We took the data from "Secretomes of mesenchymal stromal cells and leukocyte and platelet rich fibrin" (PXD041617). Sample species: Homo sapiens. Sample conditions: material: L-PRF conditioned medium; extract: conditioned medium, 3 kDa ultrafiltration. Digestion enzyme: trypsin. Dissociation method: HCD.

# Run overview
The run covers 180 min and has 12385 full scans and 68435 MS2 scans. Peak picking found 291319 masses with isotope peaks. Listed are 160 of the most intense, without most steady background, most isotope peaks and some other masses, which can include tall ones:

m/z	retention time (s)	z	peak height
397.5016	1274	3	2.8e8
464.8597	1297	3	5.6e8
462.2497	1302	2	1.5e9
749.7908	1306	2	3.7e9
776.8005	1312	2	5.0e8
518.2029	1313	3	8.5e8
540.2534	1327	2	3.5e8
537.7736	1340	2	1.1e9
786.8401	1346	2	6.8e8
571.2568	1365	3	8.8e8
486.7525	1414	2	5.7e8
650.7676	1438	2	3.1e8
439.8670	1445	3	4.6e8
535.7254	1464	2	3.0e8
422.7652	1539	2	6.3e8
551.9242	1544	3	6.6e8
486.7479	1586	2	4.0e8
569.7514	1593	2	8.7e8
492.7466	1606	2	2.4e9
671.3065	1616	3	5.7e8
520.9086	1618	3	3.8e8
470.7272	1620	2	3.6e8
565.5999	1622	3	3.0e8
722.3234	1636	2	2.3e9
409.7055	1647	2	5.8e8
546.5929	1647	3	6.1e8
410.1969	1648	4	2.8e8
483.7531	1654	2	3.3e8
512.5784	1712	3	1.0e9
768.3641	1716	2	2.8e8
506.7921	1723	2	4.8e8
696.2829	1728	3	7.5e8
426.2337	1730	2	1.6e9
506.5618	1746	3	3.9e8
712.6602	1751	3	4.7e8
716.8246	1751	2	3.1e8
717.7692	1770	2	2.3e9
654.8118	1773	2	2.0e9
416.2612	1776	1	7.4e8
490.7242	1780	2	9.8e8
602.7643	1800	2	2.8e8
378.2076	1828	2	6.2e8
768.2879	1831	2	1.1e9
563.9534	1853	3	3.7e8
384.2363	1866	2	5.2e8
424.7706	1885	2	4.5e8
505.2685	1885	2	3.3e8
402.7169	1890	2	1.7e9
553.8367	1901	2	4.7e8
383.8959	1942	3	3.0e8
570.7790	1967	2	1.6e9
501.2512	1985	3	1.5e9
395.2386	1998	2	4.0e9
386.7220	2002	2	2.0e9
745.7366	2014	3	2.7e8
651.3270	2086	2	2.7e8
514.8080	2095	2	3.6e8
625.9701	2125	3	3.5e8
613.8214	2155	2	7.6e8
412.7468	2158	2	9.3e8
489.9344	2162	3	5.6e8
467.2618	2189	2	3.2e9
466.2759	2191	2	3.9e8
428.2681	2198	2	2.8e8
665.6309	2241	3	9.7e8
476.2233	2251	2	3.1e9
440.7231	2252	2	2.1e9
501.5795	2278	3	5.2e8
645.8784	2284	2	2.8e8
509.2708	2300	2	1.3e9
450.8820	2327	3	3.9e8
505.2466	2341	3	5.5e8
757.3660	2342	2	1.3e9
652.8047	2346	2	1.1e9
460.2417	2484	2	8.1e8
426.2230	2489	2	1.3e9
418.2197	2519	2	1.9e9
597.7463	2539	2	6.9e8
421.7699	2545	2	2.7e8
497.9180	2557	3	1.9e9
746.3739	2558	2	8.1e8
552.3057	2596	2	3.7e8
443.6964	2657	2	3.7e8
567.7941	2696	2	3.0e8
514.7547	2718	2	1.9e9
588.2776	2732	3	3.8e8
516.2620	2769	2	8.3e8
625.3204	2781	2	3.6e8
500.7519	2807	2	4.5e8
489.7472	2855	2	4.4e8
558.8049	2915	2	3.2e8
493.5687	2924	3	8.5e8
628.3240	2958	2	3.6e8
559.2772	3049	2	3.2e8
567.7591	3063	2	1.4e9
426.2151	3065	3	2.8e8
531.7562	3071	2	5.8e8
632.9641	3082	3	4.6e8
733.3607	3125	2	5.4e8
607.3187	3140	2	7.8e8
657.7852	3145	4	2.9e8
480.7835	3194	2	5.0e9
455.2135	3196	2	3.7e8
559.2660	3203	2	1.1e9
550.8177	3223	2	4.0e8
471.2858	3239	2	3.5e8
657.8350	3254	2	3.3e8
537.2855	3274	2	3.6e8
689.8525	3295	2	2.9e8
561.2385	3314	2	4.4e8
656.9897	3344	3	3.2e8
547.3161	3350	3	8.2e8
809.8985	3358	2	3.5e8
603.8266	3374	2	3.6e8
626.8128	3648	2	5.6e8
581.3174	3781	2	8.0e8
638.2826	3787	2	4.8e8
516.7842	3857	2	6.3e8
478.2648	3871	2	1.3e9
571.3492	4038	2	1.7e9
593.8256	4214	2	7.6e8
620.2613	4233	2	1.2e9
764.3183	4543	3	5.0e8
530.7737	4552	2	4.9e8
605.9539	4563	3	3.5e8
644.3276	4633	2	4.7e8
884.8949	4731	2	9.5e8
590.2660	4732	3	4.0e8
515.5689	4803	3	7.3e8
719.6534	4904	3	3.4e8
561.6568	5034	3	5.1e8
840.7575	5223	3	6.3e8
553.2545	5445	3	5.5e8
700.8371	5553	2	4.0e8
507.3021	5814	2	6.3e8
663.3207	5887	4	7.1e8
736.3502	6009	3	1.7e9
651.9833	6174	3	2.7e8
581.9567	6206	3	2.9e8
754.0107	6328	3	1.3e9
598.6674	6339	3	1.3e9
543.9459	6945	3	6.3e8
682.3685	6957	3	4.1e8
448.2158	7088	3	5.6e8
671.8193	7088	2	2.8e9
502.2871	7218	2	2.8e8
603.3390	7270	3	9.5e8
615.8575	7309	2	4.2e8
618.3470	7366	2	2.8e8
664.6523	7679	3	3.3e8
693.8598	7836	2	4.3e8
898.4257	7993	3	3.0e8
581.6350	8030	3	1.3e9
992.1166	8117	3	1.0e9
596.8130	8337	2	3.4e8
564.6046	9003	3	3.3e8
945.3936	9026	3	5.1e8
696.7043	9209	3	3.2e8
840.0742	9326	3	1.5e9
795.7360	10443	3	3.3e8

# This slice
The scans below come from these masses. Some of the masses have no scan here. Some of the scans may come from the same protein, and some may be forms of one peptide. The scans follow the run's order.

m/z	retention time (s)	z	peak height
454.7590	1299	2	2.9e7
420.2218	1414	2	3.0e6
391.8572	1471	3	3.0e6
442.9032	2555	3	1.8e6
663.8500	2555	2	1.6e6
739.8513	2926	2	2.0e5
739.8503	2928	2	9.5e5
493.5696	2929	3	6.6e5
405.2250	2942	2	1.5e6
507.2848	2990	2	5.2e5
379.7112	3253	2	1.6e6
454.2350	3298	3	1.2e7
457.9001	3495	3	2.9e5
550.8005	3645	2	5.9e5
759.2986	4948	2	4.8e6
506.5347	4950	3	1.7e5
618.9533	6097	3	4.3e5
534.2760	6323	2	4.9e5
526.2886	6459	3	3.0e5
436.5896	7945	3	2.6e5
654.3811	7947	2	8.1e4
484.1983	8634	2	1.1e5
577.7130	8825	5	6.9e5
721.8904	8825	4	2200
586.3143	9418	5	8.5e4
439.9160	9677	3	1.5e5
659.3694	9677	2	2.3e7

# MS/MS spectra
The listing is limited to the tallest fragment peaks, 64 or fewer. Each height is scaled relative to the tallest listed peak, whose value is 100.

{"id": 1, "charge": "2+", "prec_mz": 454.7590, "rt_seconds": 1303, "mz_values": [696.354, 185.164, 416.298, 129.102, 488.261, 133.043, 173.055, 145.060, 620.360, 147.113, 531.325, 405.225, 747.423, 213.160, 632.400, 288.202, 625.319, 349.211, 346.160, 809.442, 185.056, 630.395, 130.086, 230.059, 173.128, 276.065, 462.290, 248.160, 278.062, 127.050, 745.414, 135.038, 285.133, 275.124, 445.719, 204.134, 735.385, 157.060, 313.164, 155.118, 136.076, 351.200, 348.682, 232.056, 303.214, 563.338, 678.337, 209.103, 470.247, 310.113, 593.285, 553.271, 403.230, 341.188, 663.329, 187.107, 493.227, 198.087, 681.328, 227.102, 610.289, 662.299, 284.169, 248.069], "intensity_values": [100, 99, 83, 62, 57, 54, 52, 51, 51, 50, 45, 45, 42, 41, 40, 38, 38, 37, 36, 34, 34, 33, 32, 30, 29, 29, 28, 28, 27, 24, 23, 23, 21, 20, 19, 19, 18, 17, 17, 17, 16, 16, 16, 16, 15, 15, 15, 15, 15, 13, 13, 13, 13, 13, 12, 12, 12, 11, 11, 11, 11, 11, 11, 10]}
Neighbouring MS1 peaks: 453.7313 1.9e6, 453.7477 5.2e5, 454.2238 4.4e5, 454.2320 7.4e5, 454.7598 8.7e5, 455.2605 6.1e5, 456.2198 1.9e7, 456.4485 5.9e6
Top candidate: VLAHHFGK
Conf.: near certain, 99%
Alternative assignments: none in contention
From: Hemoglobin subunit beta (HBB, P68871) (or a close relative)
Labelled peaks: y1-H2O 129.10, y1-NH3 130.09, y1 147.11, a2 185.16, y2-NH3 187.11, y2 204.13, b2 213.16, y5^2 313.16, int(AHH) 346.16, y6^2 348.68, y3 351.20, y7^2 405.23, y4-H2O 470.25, y4 488.26, int(AHHF) 493.23, y5 625.32, y6 696.35, y7 809.44

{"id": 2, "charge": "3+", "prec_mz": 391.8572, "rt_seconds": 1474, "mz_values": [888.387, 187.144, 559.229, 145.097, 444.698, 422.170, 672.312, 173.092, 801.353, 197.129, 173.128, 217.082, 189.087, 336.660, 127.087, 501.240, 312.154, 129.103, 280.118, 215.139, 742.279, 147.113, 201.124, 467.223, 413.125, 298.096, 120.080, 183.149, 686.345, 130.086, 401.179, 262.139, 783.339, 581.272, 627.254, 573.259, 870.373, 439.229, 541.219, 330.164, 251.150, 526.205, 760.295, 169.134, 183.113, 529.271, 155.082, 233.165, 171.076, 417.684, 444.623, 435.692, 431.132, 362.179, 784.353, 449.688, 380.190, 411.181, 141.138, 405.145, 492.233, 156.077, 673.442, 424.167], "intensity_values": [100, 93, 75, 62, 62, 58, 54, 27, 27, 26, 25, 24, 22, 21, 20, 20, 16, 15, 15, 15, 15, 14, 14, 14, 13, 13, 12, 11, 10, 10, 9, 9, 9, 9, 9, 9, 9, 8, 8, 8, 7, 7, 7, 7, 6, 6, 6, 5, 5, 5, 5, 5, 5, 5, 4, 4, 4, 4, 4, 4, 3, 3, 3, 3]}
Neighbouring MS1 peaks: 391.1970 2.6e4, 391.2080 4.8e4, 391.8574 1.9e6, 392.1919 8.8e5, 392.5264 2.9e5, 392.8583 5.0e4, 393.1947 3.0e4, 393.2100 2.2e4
Top candidate: ATLSELHC[Carbamidomethyl]DK
Conf.: near certain, 99%
Alternative assignments: none in contention
From: Hemoglobin subunit beta (HBB, P68871) (or a close relative)
Labelled peaks: y1-H2O 129.10, y1-NH3 130.09, a2 145.10, y1 147.11, b2-H2O 155.08, b2 173.09, int(LS-CO) 173.13, int(LS-H2O) 183.11, int(TL-CO) 187.14, int(SE-CO) 189.09, int(TL-H2O) 197.13, int(LS) 201.12, int(TL) 215.14, int(SE) 217.08, int(LH) 251.15, y2 262.14, y4^2 280.12, int(HC[Carbamidomethyl]) 298.10, int(LSE-H2O) 312.15, int(LSE) 330.16, y5^2 336.66, int(ELH) 380.19, y6^2 401.18, y3-NH3 405.15, int(LHC[Carbamidomethyl]) 411.18, int(HC[Carbamidomethyl]D) 413.13, y3 422.17, y7-H2O^2 435.69, y7^2 444.70, int(SELH) 467.22, y8-H2O^2 492.23, y8^2 501.24, int(LHC[Carbamidomethyl]D) 526.21, y4-H2O 541.22, y4 559.23, y5 672.31, y6-H2O 783.34, y6 801.35, y7-H2O 870.37, y7 888.39

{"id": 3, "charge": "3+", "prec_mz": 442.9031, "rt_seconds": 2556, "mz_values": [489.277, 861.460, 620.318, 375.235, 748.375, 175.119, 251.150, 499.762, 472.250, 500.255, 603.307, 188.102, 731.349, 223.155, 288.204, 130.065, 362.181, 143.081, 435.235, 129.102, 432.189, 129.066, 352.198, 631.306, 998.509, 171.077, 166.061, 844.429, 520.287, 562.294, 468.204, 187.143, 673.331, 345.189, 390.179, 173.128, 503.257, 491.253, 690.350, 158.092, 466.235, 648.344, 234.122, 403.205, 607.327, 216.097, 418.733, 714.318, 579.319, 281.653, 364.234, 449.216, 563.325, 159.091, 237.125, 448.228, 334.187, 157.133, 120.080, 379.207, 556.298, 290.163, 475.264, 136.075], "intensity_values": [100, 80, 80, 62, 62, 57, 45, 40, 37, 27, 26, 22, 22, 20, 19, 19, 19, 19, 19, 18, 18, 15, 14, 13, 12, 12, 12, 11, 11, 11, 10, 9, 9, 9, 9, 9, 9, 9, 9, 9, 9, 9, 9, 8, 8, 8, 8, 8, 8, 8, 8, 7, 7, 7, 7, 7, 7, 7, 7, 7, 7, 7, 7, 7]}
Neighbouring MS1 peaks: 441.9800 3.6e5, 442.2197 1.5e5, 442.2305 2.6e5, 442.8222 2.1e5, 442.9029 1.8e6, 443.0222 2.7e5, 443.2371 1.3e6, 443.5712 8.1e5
Top candidate: NTLHLQMNSLR
Conf.: near certain, 99%
Alternative assignments: none in contention
From: Probable non-functional immunoglobulin heavy variable 3-38-3 (IGHV3-38-3, P0DTE1)
Labelled peaks: y1-NH3 158.09, y1 175.12, a2 188.10, b2 216.10, int(LH-CO) 223.16, int(LH) 251.15, b5-NH3^2 281.65, y2 288.20, b5^2 290.16, int(TLH-H2O) 334.19, b6-H2O^2 345.19, int(TLH) 352.20, int(LHL) 364.23, y3 375.24, int(HLQ) 379.21, b4-H2O 448.23, b4-NH3 449.22, b4 466.24, y4-NH3 472.25, y4 489.28, y8-NH3^2 491.25, y8^2 499.76, b5-NH3 562.29, b5 579.32, y5 620.32, b6-NH3 690.35, y6-NH3 731.35, y6 748.38, y7-NH3 844.43, y7 861.46, y8 998.51

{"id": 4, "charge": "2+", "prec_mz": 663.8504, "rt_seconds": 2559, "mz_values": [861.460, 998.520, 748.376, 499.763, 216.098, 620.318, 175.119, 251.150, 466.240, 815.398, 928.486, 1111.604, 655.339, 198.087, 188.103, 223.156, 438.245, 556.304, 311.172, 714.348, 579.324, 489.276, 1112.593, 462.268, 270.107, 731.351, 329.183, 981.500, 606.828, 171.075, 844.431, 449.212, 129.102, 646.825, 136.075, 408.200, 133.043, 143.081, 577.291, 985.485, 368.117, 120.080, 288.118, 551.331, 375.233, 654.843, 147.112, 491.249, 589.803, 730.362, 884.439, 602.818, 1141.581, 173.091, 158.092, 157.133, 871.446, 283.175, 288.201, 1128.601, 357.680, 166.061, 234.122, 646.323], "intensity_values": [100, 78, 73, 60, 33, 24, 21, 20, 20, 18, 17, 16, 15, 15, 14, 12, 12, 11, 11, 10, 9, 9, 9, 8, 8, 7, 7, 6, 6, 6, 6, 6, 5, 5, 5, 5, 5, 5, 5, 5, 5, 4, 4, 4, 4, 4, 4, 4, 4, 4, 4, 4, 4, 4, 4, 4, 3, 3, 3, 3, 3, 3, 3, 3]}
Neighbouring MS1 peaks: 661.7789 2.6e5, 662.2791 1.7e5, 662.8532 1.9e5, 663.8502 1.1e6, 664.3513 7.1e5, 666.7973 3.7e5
Same neutral mass as scan 3, in a different charge state and at about the same time. The peaks in common include scan 3's y2, y3, y4, y5, y6, y7, y8 and y8^2.
Top candidate: NTLHLQMNSLR
Conf.: near certain, 99%
Alternative assignments: none in contention
From: Probable non-functional immunoglobulin heavy variable 3-38-3 (IGHV3-38-3, P0DTE1)
Labelled peaks: y1-NH3 158.09, y1 175.12, a2 188.10, b2-H2O 198.09, b2 216.10, int(LH-CO) 223.16, int(LH) 251.15, y2 288.20, b3-H2O 311.17, b3 329.18, y3 375.23, a4 438.25, b4-NH3 449.21, b4 466.24, y4 489.28, y8-NH3^2 491.25, y8^2 499.76, a5 551.33, y9^2 556.30, b5 579.32, y10^2 606.83, y5 620.32, parent-H2O^2 654.84, parent-NH3^2 655.34, y6-H2O 730.36, y6-NH3 731.35, y6 748.38, y7-NH3 844.43, y7 861.46, y8-NH3 981.50, y8 998.52, y9 1111.60

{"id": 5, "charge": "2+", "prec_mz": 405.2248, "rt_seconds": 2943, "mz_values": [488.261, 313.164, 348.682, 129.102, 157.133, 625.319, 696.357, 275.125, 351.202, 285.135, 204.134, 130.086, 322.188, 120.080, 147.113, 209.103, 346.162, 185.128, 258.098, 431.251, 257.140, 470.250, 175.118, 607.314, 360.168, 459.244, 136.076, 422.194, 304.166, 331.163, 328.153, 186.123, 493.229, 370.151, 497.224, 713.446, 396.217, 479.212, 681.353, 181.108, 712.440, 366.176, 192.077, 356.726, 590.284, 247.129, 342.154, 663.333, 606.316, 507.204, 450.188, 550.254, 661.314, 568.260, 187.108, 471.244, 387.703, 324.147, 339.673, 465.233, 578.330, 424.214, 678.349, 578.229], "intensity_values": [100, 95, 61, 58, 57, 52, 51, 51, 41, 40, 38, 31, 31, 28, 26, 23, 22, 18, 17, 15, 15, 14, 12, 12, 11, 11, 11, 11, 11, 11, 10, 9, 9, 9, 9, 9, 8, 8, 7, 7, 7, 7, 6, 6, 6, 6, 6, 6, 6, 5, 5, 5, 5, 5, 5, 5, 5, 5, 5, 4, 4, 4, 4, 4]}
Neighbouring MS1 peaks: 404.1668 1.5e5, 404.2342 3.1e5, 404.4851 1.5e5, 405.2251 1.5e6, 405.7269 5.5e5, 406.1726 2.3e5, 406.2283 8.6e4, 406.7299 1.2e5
Compared with scan 1, this peptide measures about 99.07 Da lighter. The peaks in common include that scan's y1, y2, y3, y4, y5, y5^2, y6 and y6^2.
Top candidate: LAHHFGK
Conf.: near certain, 99%
Alternative assignments: none in contention
From: Hemoglobin subunit beta (HBB, P68871) (or a close relative)
Labelled peaks: imm(F) 120.08, y1-H2O 129.10, y1-NH3 130.09, y1 147.11, a2 157.13, int(AH-CO) 181.11, b2 185.13, y2-H2O 186.12, y2-NH3 187.11, y2 204.13, int(AH) 209.10, int(HH-CO) 247.13, int(HF-CO) 257.14, int(HH) 275.13, int(HF) 285.14, y5^2 313.16, b3 322.19, int(HFG) 342.15, int(AHH) 346.16, y6^2 348.68, y3 351.20, parent-H2O^2 396.22, int(HHF) 422.19, a4 431.25, b4 459.24, y4-H2O 470.25, int(HHFG) 479.21, y4 488.26, int(AHHF) 493.23, b5 606.32, y5 625.32, b6 663.33, y6 696.36

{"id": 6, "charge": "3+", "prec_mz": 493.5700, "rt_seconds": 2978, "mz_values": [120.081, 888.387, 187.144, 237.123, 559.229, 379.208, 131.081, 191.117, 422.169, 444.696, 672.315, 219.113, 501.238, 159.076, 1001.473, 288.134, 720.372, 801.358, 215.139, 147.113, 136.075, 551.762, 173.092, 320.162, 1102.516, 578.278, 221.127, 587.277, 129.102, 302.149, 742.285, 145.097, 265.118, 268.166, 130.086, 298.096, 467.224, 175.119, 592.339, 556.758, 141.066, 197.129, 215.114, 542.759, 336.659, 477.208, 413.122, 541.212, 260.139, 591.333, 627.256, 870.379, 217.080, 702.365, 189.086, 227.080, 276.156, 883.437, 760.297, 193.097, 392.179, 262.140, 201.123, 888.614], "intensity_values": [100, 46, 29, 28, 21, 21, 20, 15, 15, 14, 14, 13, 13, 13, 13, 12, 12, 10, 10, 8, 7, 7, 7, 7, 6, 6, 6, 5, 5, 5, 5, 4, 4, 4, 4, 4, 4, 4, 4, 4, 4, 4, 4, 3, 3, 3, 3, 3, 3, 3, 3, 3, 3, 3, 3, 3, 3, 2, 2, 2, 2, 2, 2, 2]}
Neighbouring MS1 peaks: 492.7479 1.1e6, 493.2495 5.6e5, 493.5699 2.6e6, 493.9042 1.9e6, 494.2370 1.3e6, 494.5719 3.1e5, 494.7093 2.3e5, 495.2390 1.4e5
Relative to scan 2, this peptide measures about 305.14 Da heavier. Shared peaks include scan 2's y3, y4, y5, y5^2, y6, y7, y7^2 and y8^2.
Top candidate: GTFATLSELHC[Carbamidomethyl]DK
Conf.: near certain, 99%
Alternative assignments: none in contention
From: Hemoglobin subunit beta (HBB, P68871) (or a close relative)
Labelled peaks: imm(F) 120.08, y1-H2O 129.10, y1-NH3 130.09, a2 131.08, b2-H2O 141.07, int(AT-CO) 145.10, y1 147.11, b2 159.08, int(AT) 173.09, int(TL-CO) 187.14, int(SE-CO) 189.09, int(FA-CO) 191.12, int(TL-H2O) 197.13, int(LS) 201.12, int(TL) 215.14, int(SE) 217.08, int(FA) 219.11, y2 262.14, b3-H2O 288.13, int(HC[Carbamidomethyl]) 298.10, int(TFA-H2O) 302.15, int(TFA) 320.16, y5^2 336.66, y6-H2O^2 392.18, int(HC[Carbamidomethyl]D) 413.12, y3 422.17, y7^2 444.70, int(SELH) 467.22, y8^2 501.24, y4-H2O 541.21, y9-H2O^2 542.76, y9^2 551.76, y4 559.23, y10-H2O^2 578.28, y10^2 587.28, y5 672.32, y6 801.36, y7-H2O 870.38, y7 888.39, y8 1001.47, y9 1102.52

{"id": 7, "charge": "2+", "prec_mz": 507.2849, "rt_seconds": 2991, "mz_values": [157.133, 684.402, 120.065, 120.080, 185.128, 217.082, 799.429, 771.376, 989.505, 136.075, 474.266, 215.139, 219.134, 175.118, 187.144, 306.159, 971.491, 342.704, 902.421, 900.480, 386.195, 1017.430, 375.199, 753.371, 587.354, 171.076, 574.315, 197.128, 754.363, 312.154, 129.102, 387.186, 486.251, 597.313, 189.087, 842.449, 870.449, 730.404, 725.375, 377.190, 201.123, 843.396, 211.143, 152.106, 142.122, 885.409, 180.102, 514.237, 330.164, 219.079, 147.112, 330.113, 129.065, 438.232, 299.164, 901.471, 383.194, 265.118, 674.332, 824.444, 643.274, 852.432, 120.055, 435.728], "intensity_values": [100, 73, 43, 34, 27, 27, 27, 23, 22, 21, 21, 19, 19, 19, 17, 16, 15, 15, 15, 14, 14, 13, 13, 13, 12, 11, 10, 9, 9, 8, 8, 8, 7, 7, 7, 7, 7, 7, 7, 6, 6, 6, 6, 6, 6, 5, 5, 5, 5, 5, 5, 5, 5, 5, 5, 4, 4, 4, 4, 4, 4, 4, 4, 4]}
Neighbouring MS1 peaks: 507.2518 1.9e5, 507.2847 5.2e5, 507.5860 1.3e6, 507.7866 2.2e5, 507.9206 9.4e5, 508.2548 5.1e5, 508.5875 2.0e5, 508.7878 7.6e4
Top candidate: LTDPLVAER
Conf.: near certain, 99%
Alternative assignments: none in contention
From: Platelet glycoprotein Ib beta chain (GP1BB, P13224)
Labelled peaks: y1 175.12, a2 187.14, b2-H2O 197.13, b2 215.14, b3-H2O 312.15, b3 330.16, y6^2 342.70, y3 375.20, y4 474.27, y5 587.35, y6 684.40, y7 799.43, y8 900.48

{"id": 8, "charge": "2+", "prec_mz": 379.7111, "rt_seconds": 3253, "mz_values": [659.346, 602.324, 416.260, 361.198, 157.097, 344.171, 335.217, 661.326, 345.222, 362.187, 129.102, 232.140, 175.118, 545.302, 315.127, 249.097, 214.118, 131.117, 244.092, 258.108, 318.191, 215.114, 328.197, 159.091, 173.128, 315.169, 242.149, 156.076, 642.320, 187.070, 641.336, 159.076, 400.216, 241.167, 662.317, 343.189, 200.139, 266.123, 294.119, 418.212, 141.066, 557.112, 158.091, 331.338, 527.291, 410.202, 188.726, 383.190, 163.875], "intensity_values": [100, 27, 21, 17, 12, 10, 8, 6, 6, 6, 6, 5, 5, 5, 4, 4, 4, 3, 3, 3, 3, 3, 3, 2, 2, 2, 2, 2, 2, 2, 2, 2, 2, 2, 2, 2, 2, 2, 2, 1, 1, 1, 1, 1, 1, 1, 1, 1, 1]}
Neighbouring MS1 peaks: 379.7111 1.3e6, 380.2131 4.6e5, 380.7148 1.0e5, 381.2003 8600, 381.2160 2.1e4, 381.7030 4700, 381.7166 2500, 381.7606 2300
Top candidate: VGGEALGR
Conf.: near certain, 99%
Alternative assignments: none in contention
From: Hemoglobin subunit beta (HBB, P68871) (or a close relative)
Labelled peaks: a2 129.10, b2 157.10, y1-NH3 158.09, int(GE-CO) 159.08, y1 175.12, int(GE) 187.07, b3 214.12, y2-NH3 215.11, y2 232.14, int(ALG) 242.15, int(GGE) 244.09, int(GEA) 258.11, int(GGEA) 315.13, y3-NH3 328.20, y3 345.22, y4 416.26, y5 545.30, y6 602.32, y7-H2O 641.34, y7-NH3 642.32, y7 659.35

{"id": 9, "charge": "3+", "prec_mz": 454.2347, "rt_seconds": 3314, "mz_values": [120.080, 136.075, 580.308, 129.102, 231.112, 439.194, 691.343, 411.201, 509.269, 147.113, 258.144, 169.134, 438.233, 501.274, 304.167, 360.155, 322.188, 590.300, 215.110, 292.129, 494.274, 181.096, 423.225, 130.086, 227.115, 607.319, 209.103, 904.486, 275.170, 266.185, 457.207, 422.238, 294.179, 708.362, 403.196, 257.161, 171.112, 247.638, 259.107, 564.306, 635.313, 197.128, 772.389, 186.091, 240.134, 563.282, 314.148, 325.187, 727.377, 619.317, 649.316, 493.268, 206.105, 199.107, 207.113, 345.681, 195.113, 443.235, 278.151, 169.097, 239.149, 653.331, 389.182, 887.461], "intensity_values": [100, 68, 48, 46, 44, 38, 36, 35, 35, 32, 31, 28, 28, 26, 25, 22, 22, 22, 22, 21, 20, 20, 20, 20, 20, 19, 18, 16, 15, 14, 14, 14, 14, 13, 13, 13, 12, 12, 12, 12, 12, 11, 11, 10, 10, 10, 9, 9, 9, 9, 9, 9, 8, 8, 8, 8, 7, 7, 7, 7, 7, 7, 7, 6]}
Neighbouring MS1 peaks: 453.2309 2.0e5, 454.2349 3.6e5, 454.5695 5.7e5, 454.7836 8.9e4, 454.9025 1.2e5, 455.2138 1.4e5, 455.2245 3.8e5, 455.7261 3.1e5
Top candidate: [Glu->pyro-Glu]-EFTPPVQAAYQK
Conf.: likely, 75%
Alternative assignments: anything else [long shot, 25%]
From: Hemoglobin subunit beta (HBB, P68871) (or a close relative), if the peptide is right
Labelled peaks: imm(F) 120.08, y1-H2O 129.10, y1-NH3 130.09, imm(Y) 136.08, y1 147.11, int(PV-CO) 169.13, int(TP-CO) 171.11, int(TP-H2O) 181.10, int(PP) 195.11, int(PV) 197.13, int(TP) 199.11, a2 231.11, y2-H2O 257.16, y2-NH3 258.14, b2 259.11, y2 275.17, int(YQ) 292.13, int(PPV) 294.18, int(PVQ) 325.19, b3 360.16, int(PPVQ) 422.24, y3 438.23, b4-H2O 439.19, b4 457.21, y9^2 501.27, y4 509.27, y5-NH3 563.28, y5 580.31, b6-H2O 635.31, b6 653.33, y6-NH3 691.34, y6 708.36, y8-NH3 887.46, y8 904.49

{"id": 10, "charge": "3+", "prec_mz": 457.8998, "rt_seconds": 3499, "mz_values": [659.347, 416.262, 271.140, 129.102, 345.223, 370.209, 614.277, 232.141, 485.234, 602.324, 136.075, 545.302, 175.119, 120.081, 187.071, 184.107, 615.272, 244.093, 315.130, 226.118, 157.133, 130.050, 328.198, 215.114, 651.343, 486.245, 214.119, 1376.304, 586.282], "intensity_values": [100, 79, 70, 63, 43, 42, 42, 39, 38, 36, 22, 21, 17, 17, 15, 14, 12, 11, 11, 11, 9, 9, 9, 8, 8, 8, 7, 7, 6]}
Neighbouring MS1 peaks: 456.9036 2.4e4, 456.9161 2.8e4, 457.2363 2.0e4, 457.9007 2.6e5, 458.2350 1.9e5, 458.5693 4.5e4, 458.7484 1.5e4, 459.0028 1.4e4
Relative to scan 8, this peptide measures about 613.27 Da heavier. The peaks in common include that scan's y1, y2, y3, y4, y5, y6 and y7.
Top candidate: [Carbamidomethyl]-VNVDEVGGEALGR
Conf.: likely, 75%
Alternative assignments: anything else [long shot, 25%]
From: Hemoglobin subunit beta (HBB, P68871) (or a close relative), if the peptide is right
Labelled peaks: a1 129.10, y1 175.12, int(GE) 187.07, int(NV) 214.12, y2-NH3 215.11, y2 232.14, int(GGE) 244.09, b2 271.14, int(GGEA) 315.13, y3-NH3 328.20, y3 345.22, b3 370.21, y4 416.26, b4 485.23, y5 545.30, a5 586.28, y6 602.32, b5 614.28, y7 659.35

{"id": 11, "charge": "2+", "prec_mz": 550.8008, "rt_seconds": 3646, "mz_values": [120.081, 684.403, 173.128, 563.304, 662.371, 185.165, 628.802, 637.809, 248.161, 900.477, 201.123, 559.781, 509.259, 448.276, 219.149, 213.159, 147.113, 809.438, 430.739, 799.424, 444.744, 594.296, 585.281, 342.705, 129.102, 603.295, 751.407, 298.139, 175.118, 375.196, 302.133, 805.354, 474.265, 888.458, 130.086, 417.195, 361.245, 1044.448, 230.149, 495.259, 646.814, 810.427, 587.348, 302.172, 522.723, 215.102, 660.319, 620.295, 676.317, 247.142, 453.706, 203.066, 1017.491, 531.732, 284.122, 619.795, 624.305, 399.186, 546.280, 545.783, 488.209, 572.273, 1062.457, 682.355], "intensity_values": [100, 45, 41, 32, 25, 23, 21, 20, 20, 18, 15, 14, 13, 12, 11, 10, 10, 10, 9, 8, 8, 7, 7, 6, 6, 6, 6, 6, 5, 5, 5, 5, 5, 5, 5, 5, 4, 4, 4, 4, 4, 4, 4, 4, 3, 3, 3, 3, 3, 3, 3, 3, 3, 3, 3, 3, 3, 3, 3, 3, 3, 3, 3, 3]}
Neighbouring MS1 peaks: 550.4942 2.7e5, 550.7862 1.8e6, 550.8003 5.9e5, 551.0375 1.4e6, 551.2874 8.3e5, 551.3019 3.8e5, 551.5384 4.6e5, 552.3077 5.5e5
Compared with scan 7, this peptide measures about 87.03 Da heavier. The peaks in common include scan 7's y1, y3, y4, y5, y6, y6^2, y7 and y8. Moved by the same mass: that scan's b2 to 302.17 (b3 here), b3 to 417.20 (b4 here).
Top candidate: SLTDPLVAER
Conf.: near certain, 99%
Alternative assignments: none in contention
From: Platelet glycoprotein Ib beta chain (GP1BB, P13224)
Labelled peaks: a2 173.13, y1 175.12, b2 201.12, b3 302.17, y6^2 342.71, y3 375.20, b4-H2O 399.19, b4 417.20, y4 474.27, y5 587.35, y6 684.40, y7 799.42, y8 900.48

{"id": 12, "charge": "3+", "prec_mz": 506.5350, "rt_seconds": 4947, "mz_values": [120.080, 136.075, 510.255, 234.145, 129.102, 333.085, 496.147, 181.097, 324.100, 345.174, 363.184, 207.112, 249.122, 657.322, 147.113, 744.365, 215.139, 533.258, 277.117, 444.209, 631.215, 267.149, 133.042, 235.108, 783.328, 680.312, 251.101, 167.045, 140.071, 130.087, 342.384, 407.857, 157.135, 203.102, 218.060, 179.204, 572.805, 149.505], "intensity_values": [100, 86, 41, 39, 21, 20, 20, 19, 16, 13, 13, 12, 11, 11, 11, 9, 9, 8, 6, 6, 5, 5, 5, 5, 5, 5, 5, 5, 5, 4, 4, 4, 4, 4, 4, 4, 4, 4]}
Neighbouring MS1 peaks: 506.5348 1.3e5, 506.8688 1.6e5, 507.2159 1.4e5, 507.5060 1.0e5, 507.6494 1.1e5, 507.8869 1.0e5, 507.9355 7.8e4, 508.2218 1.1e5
Top candidate: YC[Carbamidomethyl]GDYDSFFESK
Conf.: near certain, 99%
Alternative assignments: none in contention
From: SH3 domain-binding glutamic acid-rich-like protein 2 (SH3BGRL2, Q9UJC5)
Labelled peaks: imm(F) 120.08, y1-H2O 129.10, y1-NH3 130.09, imm(C(cam)) 133.04, imm(Y) 136.08, y1 147.11, int(SF-CO) 207.11, int(C[Carbamidomethyl]G) 218.06, y2 234.15, int(SF) 235.11, int(FE-CO) 249.12, int(FE) 277.12, b2 324.10, int(C[Carbamidomethyl]GD) 333.09, y3-H2O 345.17, y3 363.18, b4 496.15, y4 510.26, y5 657.32

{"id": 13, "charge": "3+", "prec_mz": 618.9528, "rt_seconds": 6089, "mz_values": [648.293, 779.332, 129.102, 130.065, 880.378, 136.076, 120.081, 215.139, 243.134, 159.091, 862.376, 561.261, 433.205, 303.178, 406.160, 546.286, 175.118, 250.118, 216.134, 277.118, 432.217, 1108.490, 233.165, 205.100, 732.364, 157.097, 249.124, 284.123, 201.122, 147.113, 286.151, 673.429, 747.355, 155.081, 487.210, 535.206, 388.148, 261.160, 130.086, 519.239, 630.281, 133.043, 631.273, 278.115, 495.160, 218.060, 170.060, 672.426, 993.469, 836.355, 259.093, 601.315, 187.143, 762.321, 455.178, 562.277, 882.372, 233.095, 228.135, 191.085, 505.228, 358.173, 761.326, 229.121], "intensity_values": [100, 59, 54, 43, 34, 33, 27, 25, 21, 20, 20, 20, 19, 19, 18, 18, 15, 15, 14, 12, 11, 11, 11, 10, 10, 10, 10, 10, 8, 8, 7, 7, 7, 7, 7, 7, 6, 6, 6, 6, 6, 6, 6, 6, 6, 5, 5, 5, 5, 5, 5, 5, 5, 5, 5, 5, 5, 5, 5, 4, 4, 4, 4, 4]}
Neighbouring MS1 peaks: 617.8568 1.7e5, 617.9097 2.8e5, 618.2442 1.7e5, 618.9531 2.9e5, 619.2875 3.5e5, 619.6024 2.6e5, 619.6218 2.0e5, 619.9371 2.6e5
Top candidate: IEFEEVDITMSEEQR
Conf.: near certain, 99%
Alternative assignments: none in contention
From: SH3 domain-binding glutamic acid-rich-like protein 2 (SH3BGRL2, Q9UJC5)
Labelled peaks: imm(F) 120.08, y1 175.12, int(TM-CO) 205.10, a2 215.14, int(TM) 233.10, b2 243.13, int(EF-CO) 249.12, int(EE) 259.09, int(EF) 277.12, y2-NH3 286.15, y2 303.18, int(EFE-H2O) 388.15, int(EFE) 406.16, y3 432.22, int(FEEV) 505.23, b4 519.24, int(EFEE) 535.21, y4 561.26, b5-H2O 630.28, y5-NH3 631.27, b5 648.29, b6 747.36, y6-H2O 761.33, y6 779.33, b7 862.38, y7 880.38, y8 993.47, y9 1108.49

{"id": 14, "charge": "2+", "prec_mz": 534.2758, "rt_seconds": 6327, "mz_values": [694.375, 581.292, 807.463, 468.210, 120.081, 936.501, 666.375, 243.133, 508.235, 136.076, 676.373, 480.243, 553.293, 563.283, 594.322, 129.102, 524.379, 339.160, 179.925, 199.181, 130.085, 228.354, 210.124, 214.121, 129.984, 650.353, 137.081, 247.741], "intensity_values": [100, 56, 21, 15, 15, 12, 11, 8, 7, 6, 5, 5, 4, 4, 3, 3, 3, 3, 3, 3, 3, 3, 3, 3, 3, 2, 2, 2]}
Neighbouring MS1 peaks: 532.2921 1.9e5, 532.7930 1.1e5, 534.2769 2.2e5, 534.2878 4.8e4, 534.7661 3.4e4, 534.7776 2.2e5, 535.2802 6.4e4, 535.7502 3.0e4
Top candidate: MEILM[Oxidation]TVSK
Conf.: very likely, 95%
Alternative assignments: none in contention
From: Ubiquitin carboxyl-terminal hydrolase 12 (USP12, O75317)
Labelled peaks: y1-H2O 129.10, y1-NH3 130.09, int(EI) 243.13, y5-H2O 563.28, y5 581.29, y6-H2O 676.37, y6 694.38, y7 807.46, y8 936.50

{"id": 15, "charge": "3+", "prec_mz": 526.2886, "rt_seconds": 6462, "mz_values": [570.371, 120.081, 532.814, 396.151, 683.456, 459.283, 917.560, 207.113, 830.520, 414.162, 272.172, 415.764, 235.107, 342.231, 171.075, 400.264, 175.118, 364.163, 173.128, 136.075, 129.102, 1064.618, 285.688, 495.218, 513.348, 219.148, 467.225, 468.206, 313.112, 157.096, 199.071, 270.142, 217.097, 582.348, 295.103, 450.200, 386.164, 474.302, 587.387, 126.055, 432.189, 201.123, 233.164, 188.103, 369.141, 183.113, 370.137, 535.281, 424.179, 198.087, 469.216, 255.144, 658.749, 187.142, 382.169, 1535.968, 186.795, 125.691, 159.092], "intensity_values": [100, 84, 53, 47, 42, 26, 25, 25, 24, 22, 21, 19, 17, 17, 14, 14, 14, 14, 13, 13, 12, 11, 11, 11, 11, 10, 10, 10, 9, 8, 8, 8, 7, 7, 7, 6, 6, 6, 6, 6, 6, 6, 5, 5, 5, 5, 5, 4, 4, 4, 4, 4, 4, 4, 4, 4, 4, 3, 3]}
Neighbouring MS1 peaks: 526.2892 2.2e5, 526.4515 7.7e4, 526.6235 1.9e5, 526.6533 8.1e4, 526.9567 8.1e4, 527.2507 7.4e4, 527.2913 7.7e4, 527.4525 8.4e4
Top candidate: [Glu->pyro-Glu]-ESNTVFSFLGLKPR
Conf.: likely, 75%
Alternative assignments: anything else [long shot, 25%]
From: SH3 domain-binding glutamic acid-rich-like protein 2 (SH3BGRL2, Q9UJC5), if the peptide is right
Labelled peaks: imm(F) 120.08, a2 171.08, int(TV-CO) 173.13, y1 175.12, int(TV-H2O) 183.11, b2 199.07, int(TV) 201.12, int(FS-CO) 207.11, int(FS-H2O) 217.10, int(FS) 235.11, y2-NH3 255.14, y2 272.17, y5^2 285.69, b3-H2O 295.10, b3 313.11, y6^2 342.23, a4 386.16, b4-H2O 396.15, y3 400.26, b4 414.16, y7^2 415.76, y8^2 459.28, b5-H2O 495.22, y4 513.35, y9^2 532.81, y5 570.37, y10^2 582.35, y6 683.46, y7 830.52, y8 917.56, y9 1064.62

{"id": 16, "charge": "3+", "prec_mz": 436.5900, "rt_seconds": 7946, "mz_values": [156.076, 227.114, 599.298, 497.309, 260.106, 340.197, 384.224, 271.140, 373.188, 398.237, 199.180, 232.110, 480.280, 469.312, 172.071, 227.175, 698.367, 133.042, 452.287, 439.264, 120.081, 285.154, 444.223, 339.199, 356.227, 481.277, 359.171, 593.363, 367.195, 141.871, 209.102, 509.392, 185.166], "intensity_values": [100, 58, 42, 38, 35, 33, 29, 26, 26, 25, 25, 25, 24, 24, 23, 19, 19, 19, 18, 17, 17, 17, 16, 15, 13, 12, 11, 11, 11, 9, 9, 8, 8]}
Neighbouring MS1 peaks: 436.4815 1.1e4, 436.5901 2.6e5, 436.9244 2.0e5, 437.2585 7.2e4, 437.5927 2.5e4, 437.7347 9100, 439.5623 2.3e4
Top candidate: LLGNVLVC[Carbamidomethyl]VLAH
Conf.: near certain, 99%
Alternative assignments: none in contention
From: Hemoglobin subunit beta (HBB, P68871) (or a close relative)
Labelled peaks: imm(C(cam)) 133.04, y1 156.08, int(GN) 172.07, a2 199.18, y2-H2O 209.10, y2 227.11, b2 227.18, int(VC[Carbamidomethyl]-CO) 232.11, int(VC[Carbamidomethyl]) 260.11, int(GNV) 271.14, int(LGN) 285.15, y3 340.20, int(LVC[Carbamidomethyl]) 373.19, int(LGNV) 384.22, b4 398.24, y4 439.26, a5 469.31, b5-NH3 480.28, b5 497.31, b6-NH3 593.36, y5 599.30, y6 698.37

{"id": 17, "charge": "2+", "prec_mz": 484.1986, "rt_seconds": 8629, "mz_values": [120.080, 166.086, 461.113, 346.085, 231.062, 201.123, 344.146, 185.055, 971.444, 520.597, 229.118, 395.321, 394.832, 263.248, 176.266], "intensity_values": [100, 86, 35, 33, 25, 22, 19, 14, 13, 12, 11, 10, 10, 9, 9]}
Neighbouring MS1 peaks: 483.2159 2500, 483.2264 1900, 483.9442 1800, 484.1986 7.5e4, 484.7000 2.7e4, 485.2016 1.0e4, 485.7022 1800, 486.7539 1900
Top candidate: DDDDIDLF
Conf.: near certain, 98%
Alternative assignments: none in contention
From: Elongation factor 1-beta (EEF1B2, P24534)
Labelled peaks: imm(F) 120.08, y1 166.09, int(DI-CO) 201.12, int(DI) 229.12, b2 231.06, int(DDI) 344.15, b3 346.09, b4 461.11

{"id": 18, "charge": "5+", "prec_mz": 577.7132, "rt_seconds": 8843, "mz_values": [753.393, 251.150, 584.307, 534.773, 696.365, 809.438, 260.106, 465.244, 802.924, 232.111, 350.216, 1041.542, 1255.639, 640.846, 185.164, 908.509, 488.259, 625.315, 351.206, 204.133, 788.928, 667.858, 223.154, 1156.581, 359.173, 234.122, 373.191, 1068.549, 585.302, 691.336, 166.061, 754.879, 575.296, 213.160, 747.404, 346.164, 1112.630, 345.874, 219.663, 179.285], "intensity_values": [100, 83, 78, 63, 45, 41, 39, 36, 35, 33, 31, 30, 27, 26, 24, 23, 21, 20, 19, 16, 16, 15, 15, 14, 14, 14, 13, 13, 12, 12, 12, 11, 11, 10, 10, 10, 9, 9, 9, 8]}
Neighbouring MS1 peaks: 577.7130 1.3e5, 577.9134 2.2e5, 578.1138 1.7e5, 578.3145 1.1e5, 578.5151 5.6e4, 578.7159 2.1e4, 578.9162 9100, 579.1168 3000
Against scan 1, this peptide measures about 1976.03 Da heavier. Recurring here: that scan's y2, y3, y4, y5, y6 and y7.
Top candidate: LHVDPENFRLLGNVLVC[Carbamidomethyl]VLAHHFGK
Conf.: near certain, 99%
Alternative assignments: none in contention
From: Hemoglobin subunit beta (HBB, P68871) (or a close relative)
Labelled peaks: int(VL-CO) 185.16, y2 204.13, int(VL) 213.16, a2 223.15, int(VC[Carbamidomethyl]-CO) 232.11, b2 251.15, int(VC[Carbamidomethyl]) 260.11, b3 350.22, y3 351.21, int(VC[Carbamidomethyl]V) 359.17, int(LVC[Carbamidomethyl]) 373.19, b4 465.24, y4 488.26, y9^2 534.77, y10^2 584.31, y5 625.32, y11^2 640.85, b11^2 667.86, b6 691.34, y6 696.37, y13^2 747.40, b13^2 753.39, b14^2 802.92, y7 809.44, y8 908.51, y9 1068.55

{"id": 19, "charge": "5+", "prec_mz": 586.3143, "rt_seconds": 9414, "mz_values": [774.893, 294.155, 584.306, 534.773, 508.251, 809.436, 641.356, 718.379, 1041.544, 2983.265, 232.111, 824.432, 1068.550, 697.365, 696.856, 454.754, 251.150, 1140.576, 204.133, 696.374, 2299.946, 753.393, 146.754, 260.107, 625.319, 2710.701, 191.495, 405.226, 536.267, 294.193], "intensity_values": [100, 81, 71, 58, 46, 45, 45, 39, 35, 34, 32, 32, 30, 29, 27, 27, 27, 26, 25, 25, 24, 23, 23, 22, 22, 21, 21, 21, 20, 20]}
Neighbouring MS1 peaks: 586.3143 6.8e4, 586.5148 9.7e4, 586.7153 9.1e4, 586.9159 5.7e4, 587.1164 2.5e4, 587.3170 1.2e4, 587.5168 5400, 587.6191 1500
Top candidate: [Carbamyl]-LHVDPENFRLLGNVLVC[Carbamidomethyl]VLAHHFGK
Conf.: toss-up, 40%
Alternative assignments: anything else [toss-up, 60%]
From: Hemoglobin subunit beta (HBB, P68871) (or a close relative), if the peptide is right
Labelled peaks: y2 204.13, int(VC[Carbamidomethyl]-CO) 232.11, int(VC[Carbamidomethyl]) 260.11, b2 294.16, y7^2 405.23, y8^2 454.75, b4 508.25, y9^2 534.77, y10^2 584.31, y5 625.32, b13^2 774.89, y7 809.44, b14^2 824.43

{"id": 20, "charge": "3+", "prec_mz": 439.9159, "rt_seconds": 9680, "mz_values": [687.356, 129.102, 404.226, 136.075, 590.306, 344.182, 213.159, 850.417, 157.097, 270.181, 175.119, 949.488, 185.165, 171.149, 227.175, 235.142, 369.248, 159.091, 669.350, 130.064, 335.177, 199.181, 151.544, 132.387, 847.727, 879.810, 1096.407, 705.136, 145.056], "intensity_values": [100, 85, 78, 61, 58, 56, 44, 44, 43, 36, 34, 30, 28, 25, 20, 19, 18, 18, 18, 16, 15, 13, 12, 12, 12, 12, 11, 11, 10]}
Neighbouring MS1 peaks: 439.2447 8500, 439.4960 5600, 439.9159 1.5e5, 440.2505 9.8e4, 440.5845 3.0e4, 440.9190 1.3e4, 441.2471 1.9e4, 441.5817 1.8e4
Top candidate: [Carbamyl]-LLVVYPWTQR
Conf.: very likely, 85%
Alternative assignments: anything else [long shot, 15%]
From: Hemoglobin subunit beta (HBB, P68871) (or a close relative)
Labelled peaks: a1 129.10, imm(Y) 136.08, b1 157.10, imm(W) 159.09, y1 175.12, int(LV-CO) 185.17, int(LV) 213.16, b2 270.18, y5-H2O^2 335.18, y5^2 344.18, b3 369.25, y3 404.23, y4 590.31, y5-H2O 669.35, y5 687.36, y6 850.42, y7 949.49

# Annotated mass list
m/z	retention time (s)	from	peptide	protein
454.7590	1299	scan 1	VLAHHFGK	HBB (or a close relative)
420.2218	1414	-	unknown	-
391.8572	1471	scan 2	ATLSELHC[Carbamidomethyl]DK	HBB (or a close relative)
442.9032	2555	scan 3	NTLHLQMNSLR	IGHV3-38-3
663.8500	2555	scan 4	NTLHLQMNSLR	IGHV3-38-3
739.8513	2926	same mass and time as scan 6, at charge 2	GTFATLSELHC[Carbamidomethyl]DK	HBB (or a close relative)
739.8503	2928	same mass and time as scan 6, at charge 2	GTFATLSELHC[Carbamidomethyl]DK	HBB (or a close relative)
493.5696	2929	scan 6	GTFATLSELHC[Carbamidomethyl]DK	HBB (or a close relative)
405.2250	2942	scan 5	LAHHFGK	HBB (or a close relative)
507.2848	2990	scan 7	LTDPLVAER	GP1BB
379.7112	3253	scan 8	VGGEALGR	HBB (or a close relative)
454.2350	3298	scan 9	[Glu->pyro-Glu]-EFTPPVQAAYQK (uncertain)	HBB (or a close relative), if the peptide is right
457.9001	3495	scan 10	[Carbamidomethyl]-VNVDEVGGEALGR (uncertain)	HBB (or a close relative), if the peptide is right
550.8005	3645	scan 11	SLTDPLVAER	GP1BB
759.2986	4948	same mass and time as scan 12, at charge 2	YC[Carbamidomethyl]GDYDSFFESK	SH3BGRL2
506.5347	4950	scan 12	YC[Carbamidomethyl]GDYDSFFESK	SH3BGRL2
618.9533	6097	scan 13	IEFEEVDITMSEEQR	SH3BGRL2
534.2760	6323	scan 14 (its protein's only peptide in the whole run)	MEILM[Oxidation]TVSK	USP12 (rests on one peptide)
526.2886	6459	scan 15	[Glu->pyro-Glu]-ESNTVFSFLGLKPR (uncertain)	SH3BGRL2, if the peptide is right
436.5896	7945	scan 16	LLGNVLVC[Carbamidomethyl]VLAH	HBB (or a close relative)
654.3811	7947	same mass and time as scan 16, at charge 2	LLGNVLVC[Carbamidomethyl]VLAH	HBB (or a close relative)
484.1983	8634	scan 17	DDDDIDLF	EEF1B2
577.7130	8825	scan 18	LHVDPENFRLLGNVLVC[Carbamidomethyl]VLAHHFGK	HBB (or a close relative)
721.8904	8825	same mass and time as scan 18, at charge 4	LHVDPENFRLLGNVLVC[Carbamidomethyl]VLAHHFGK	HBB (or a close relative)
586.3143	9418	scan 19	[Carbamyl]-LHVDPENFRLLGNVLVC[Carbamidomethyl]VLAHHFGK (only a guess)	HBB (or a close relative), if the peptide is right
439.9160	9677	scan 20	[Carbamyl]-LLVVYPWTQR	HBB (or a close relative)
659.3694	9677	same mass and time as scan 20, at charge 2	[Carbamyl]-LLVVYPWTQR	HBB (or a close relative)

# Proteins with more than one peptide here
- Scans 1, 2, 5, 6, 8, 16, 18 and 20: 8 peptides of Hemoglobin subunit beta (HBB, P68871). These scans cover residues 24-41 and 84-121 of its 147 residues. 2 of the peptides could also come from a close relative. Scans 9, 10 and 19 may belong here too.
- Scans 7 and 11: 2 peptides of Platelet glycoprotein Ib beta chain (GP1BB, P13224). These scans cover residues 191-200 of its 206 residues.
- Scans 12 and 13: 2 peptides of SH3 domain-binding glutamic acid-rich-like protein 2 (SH3BGRL2, Q9UJC5). These scans cover residues 32-46 and 75-86 of its 107 residues. Scan 15 may belong here too.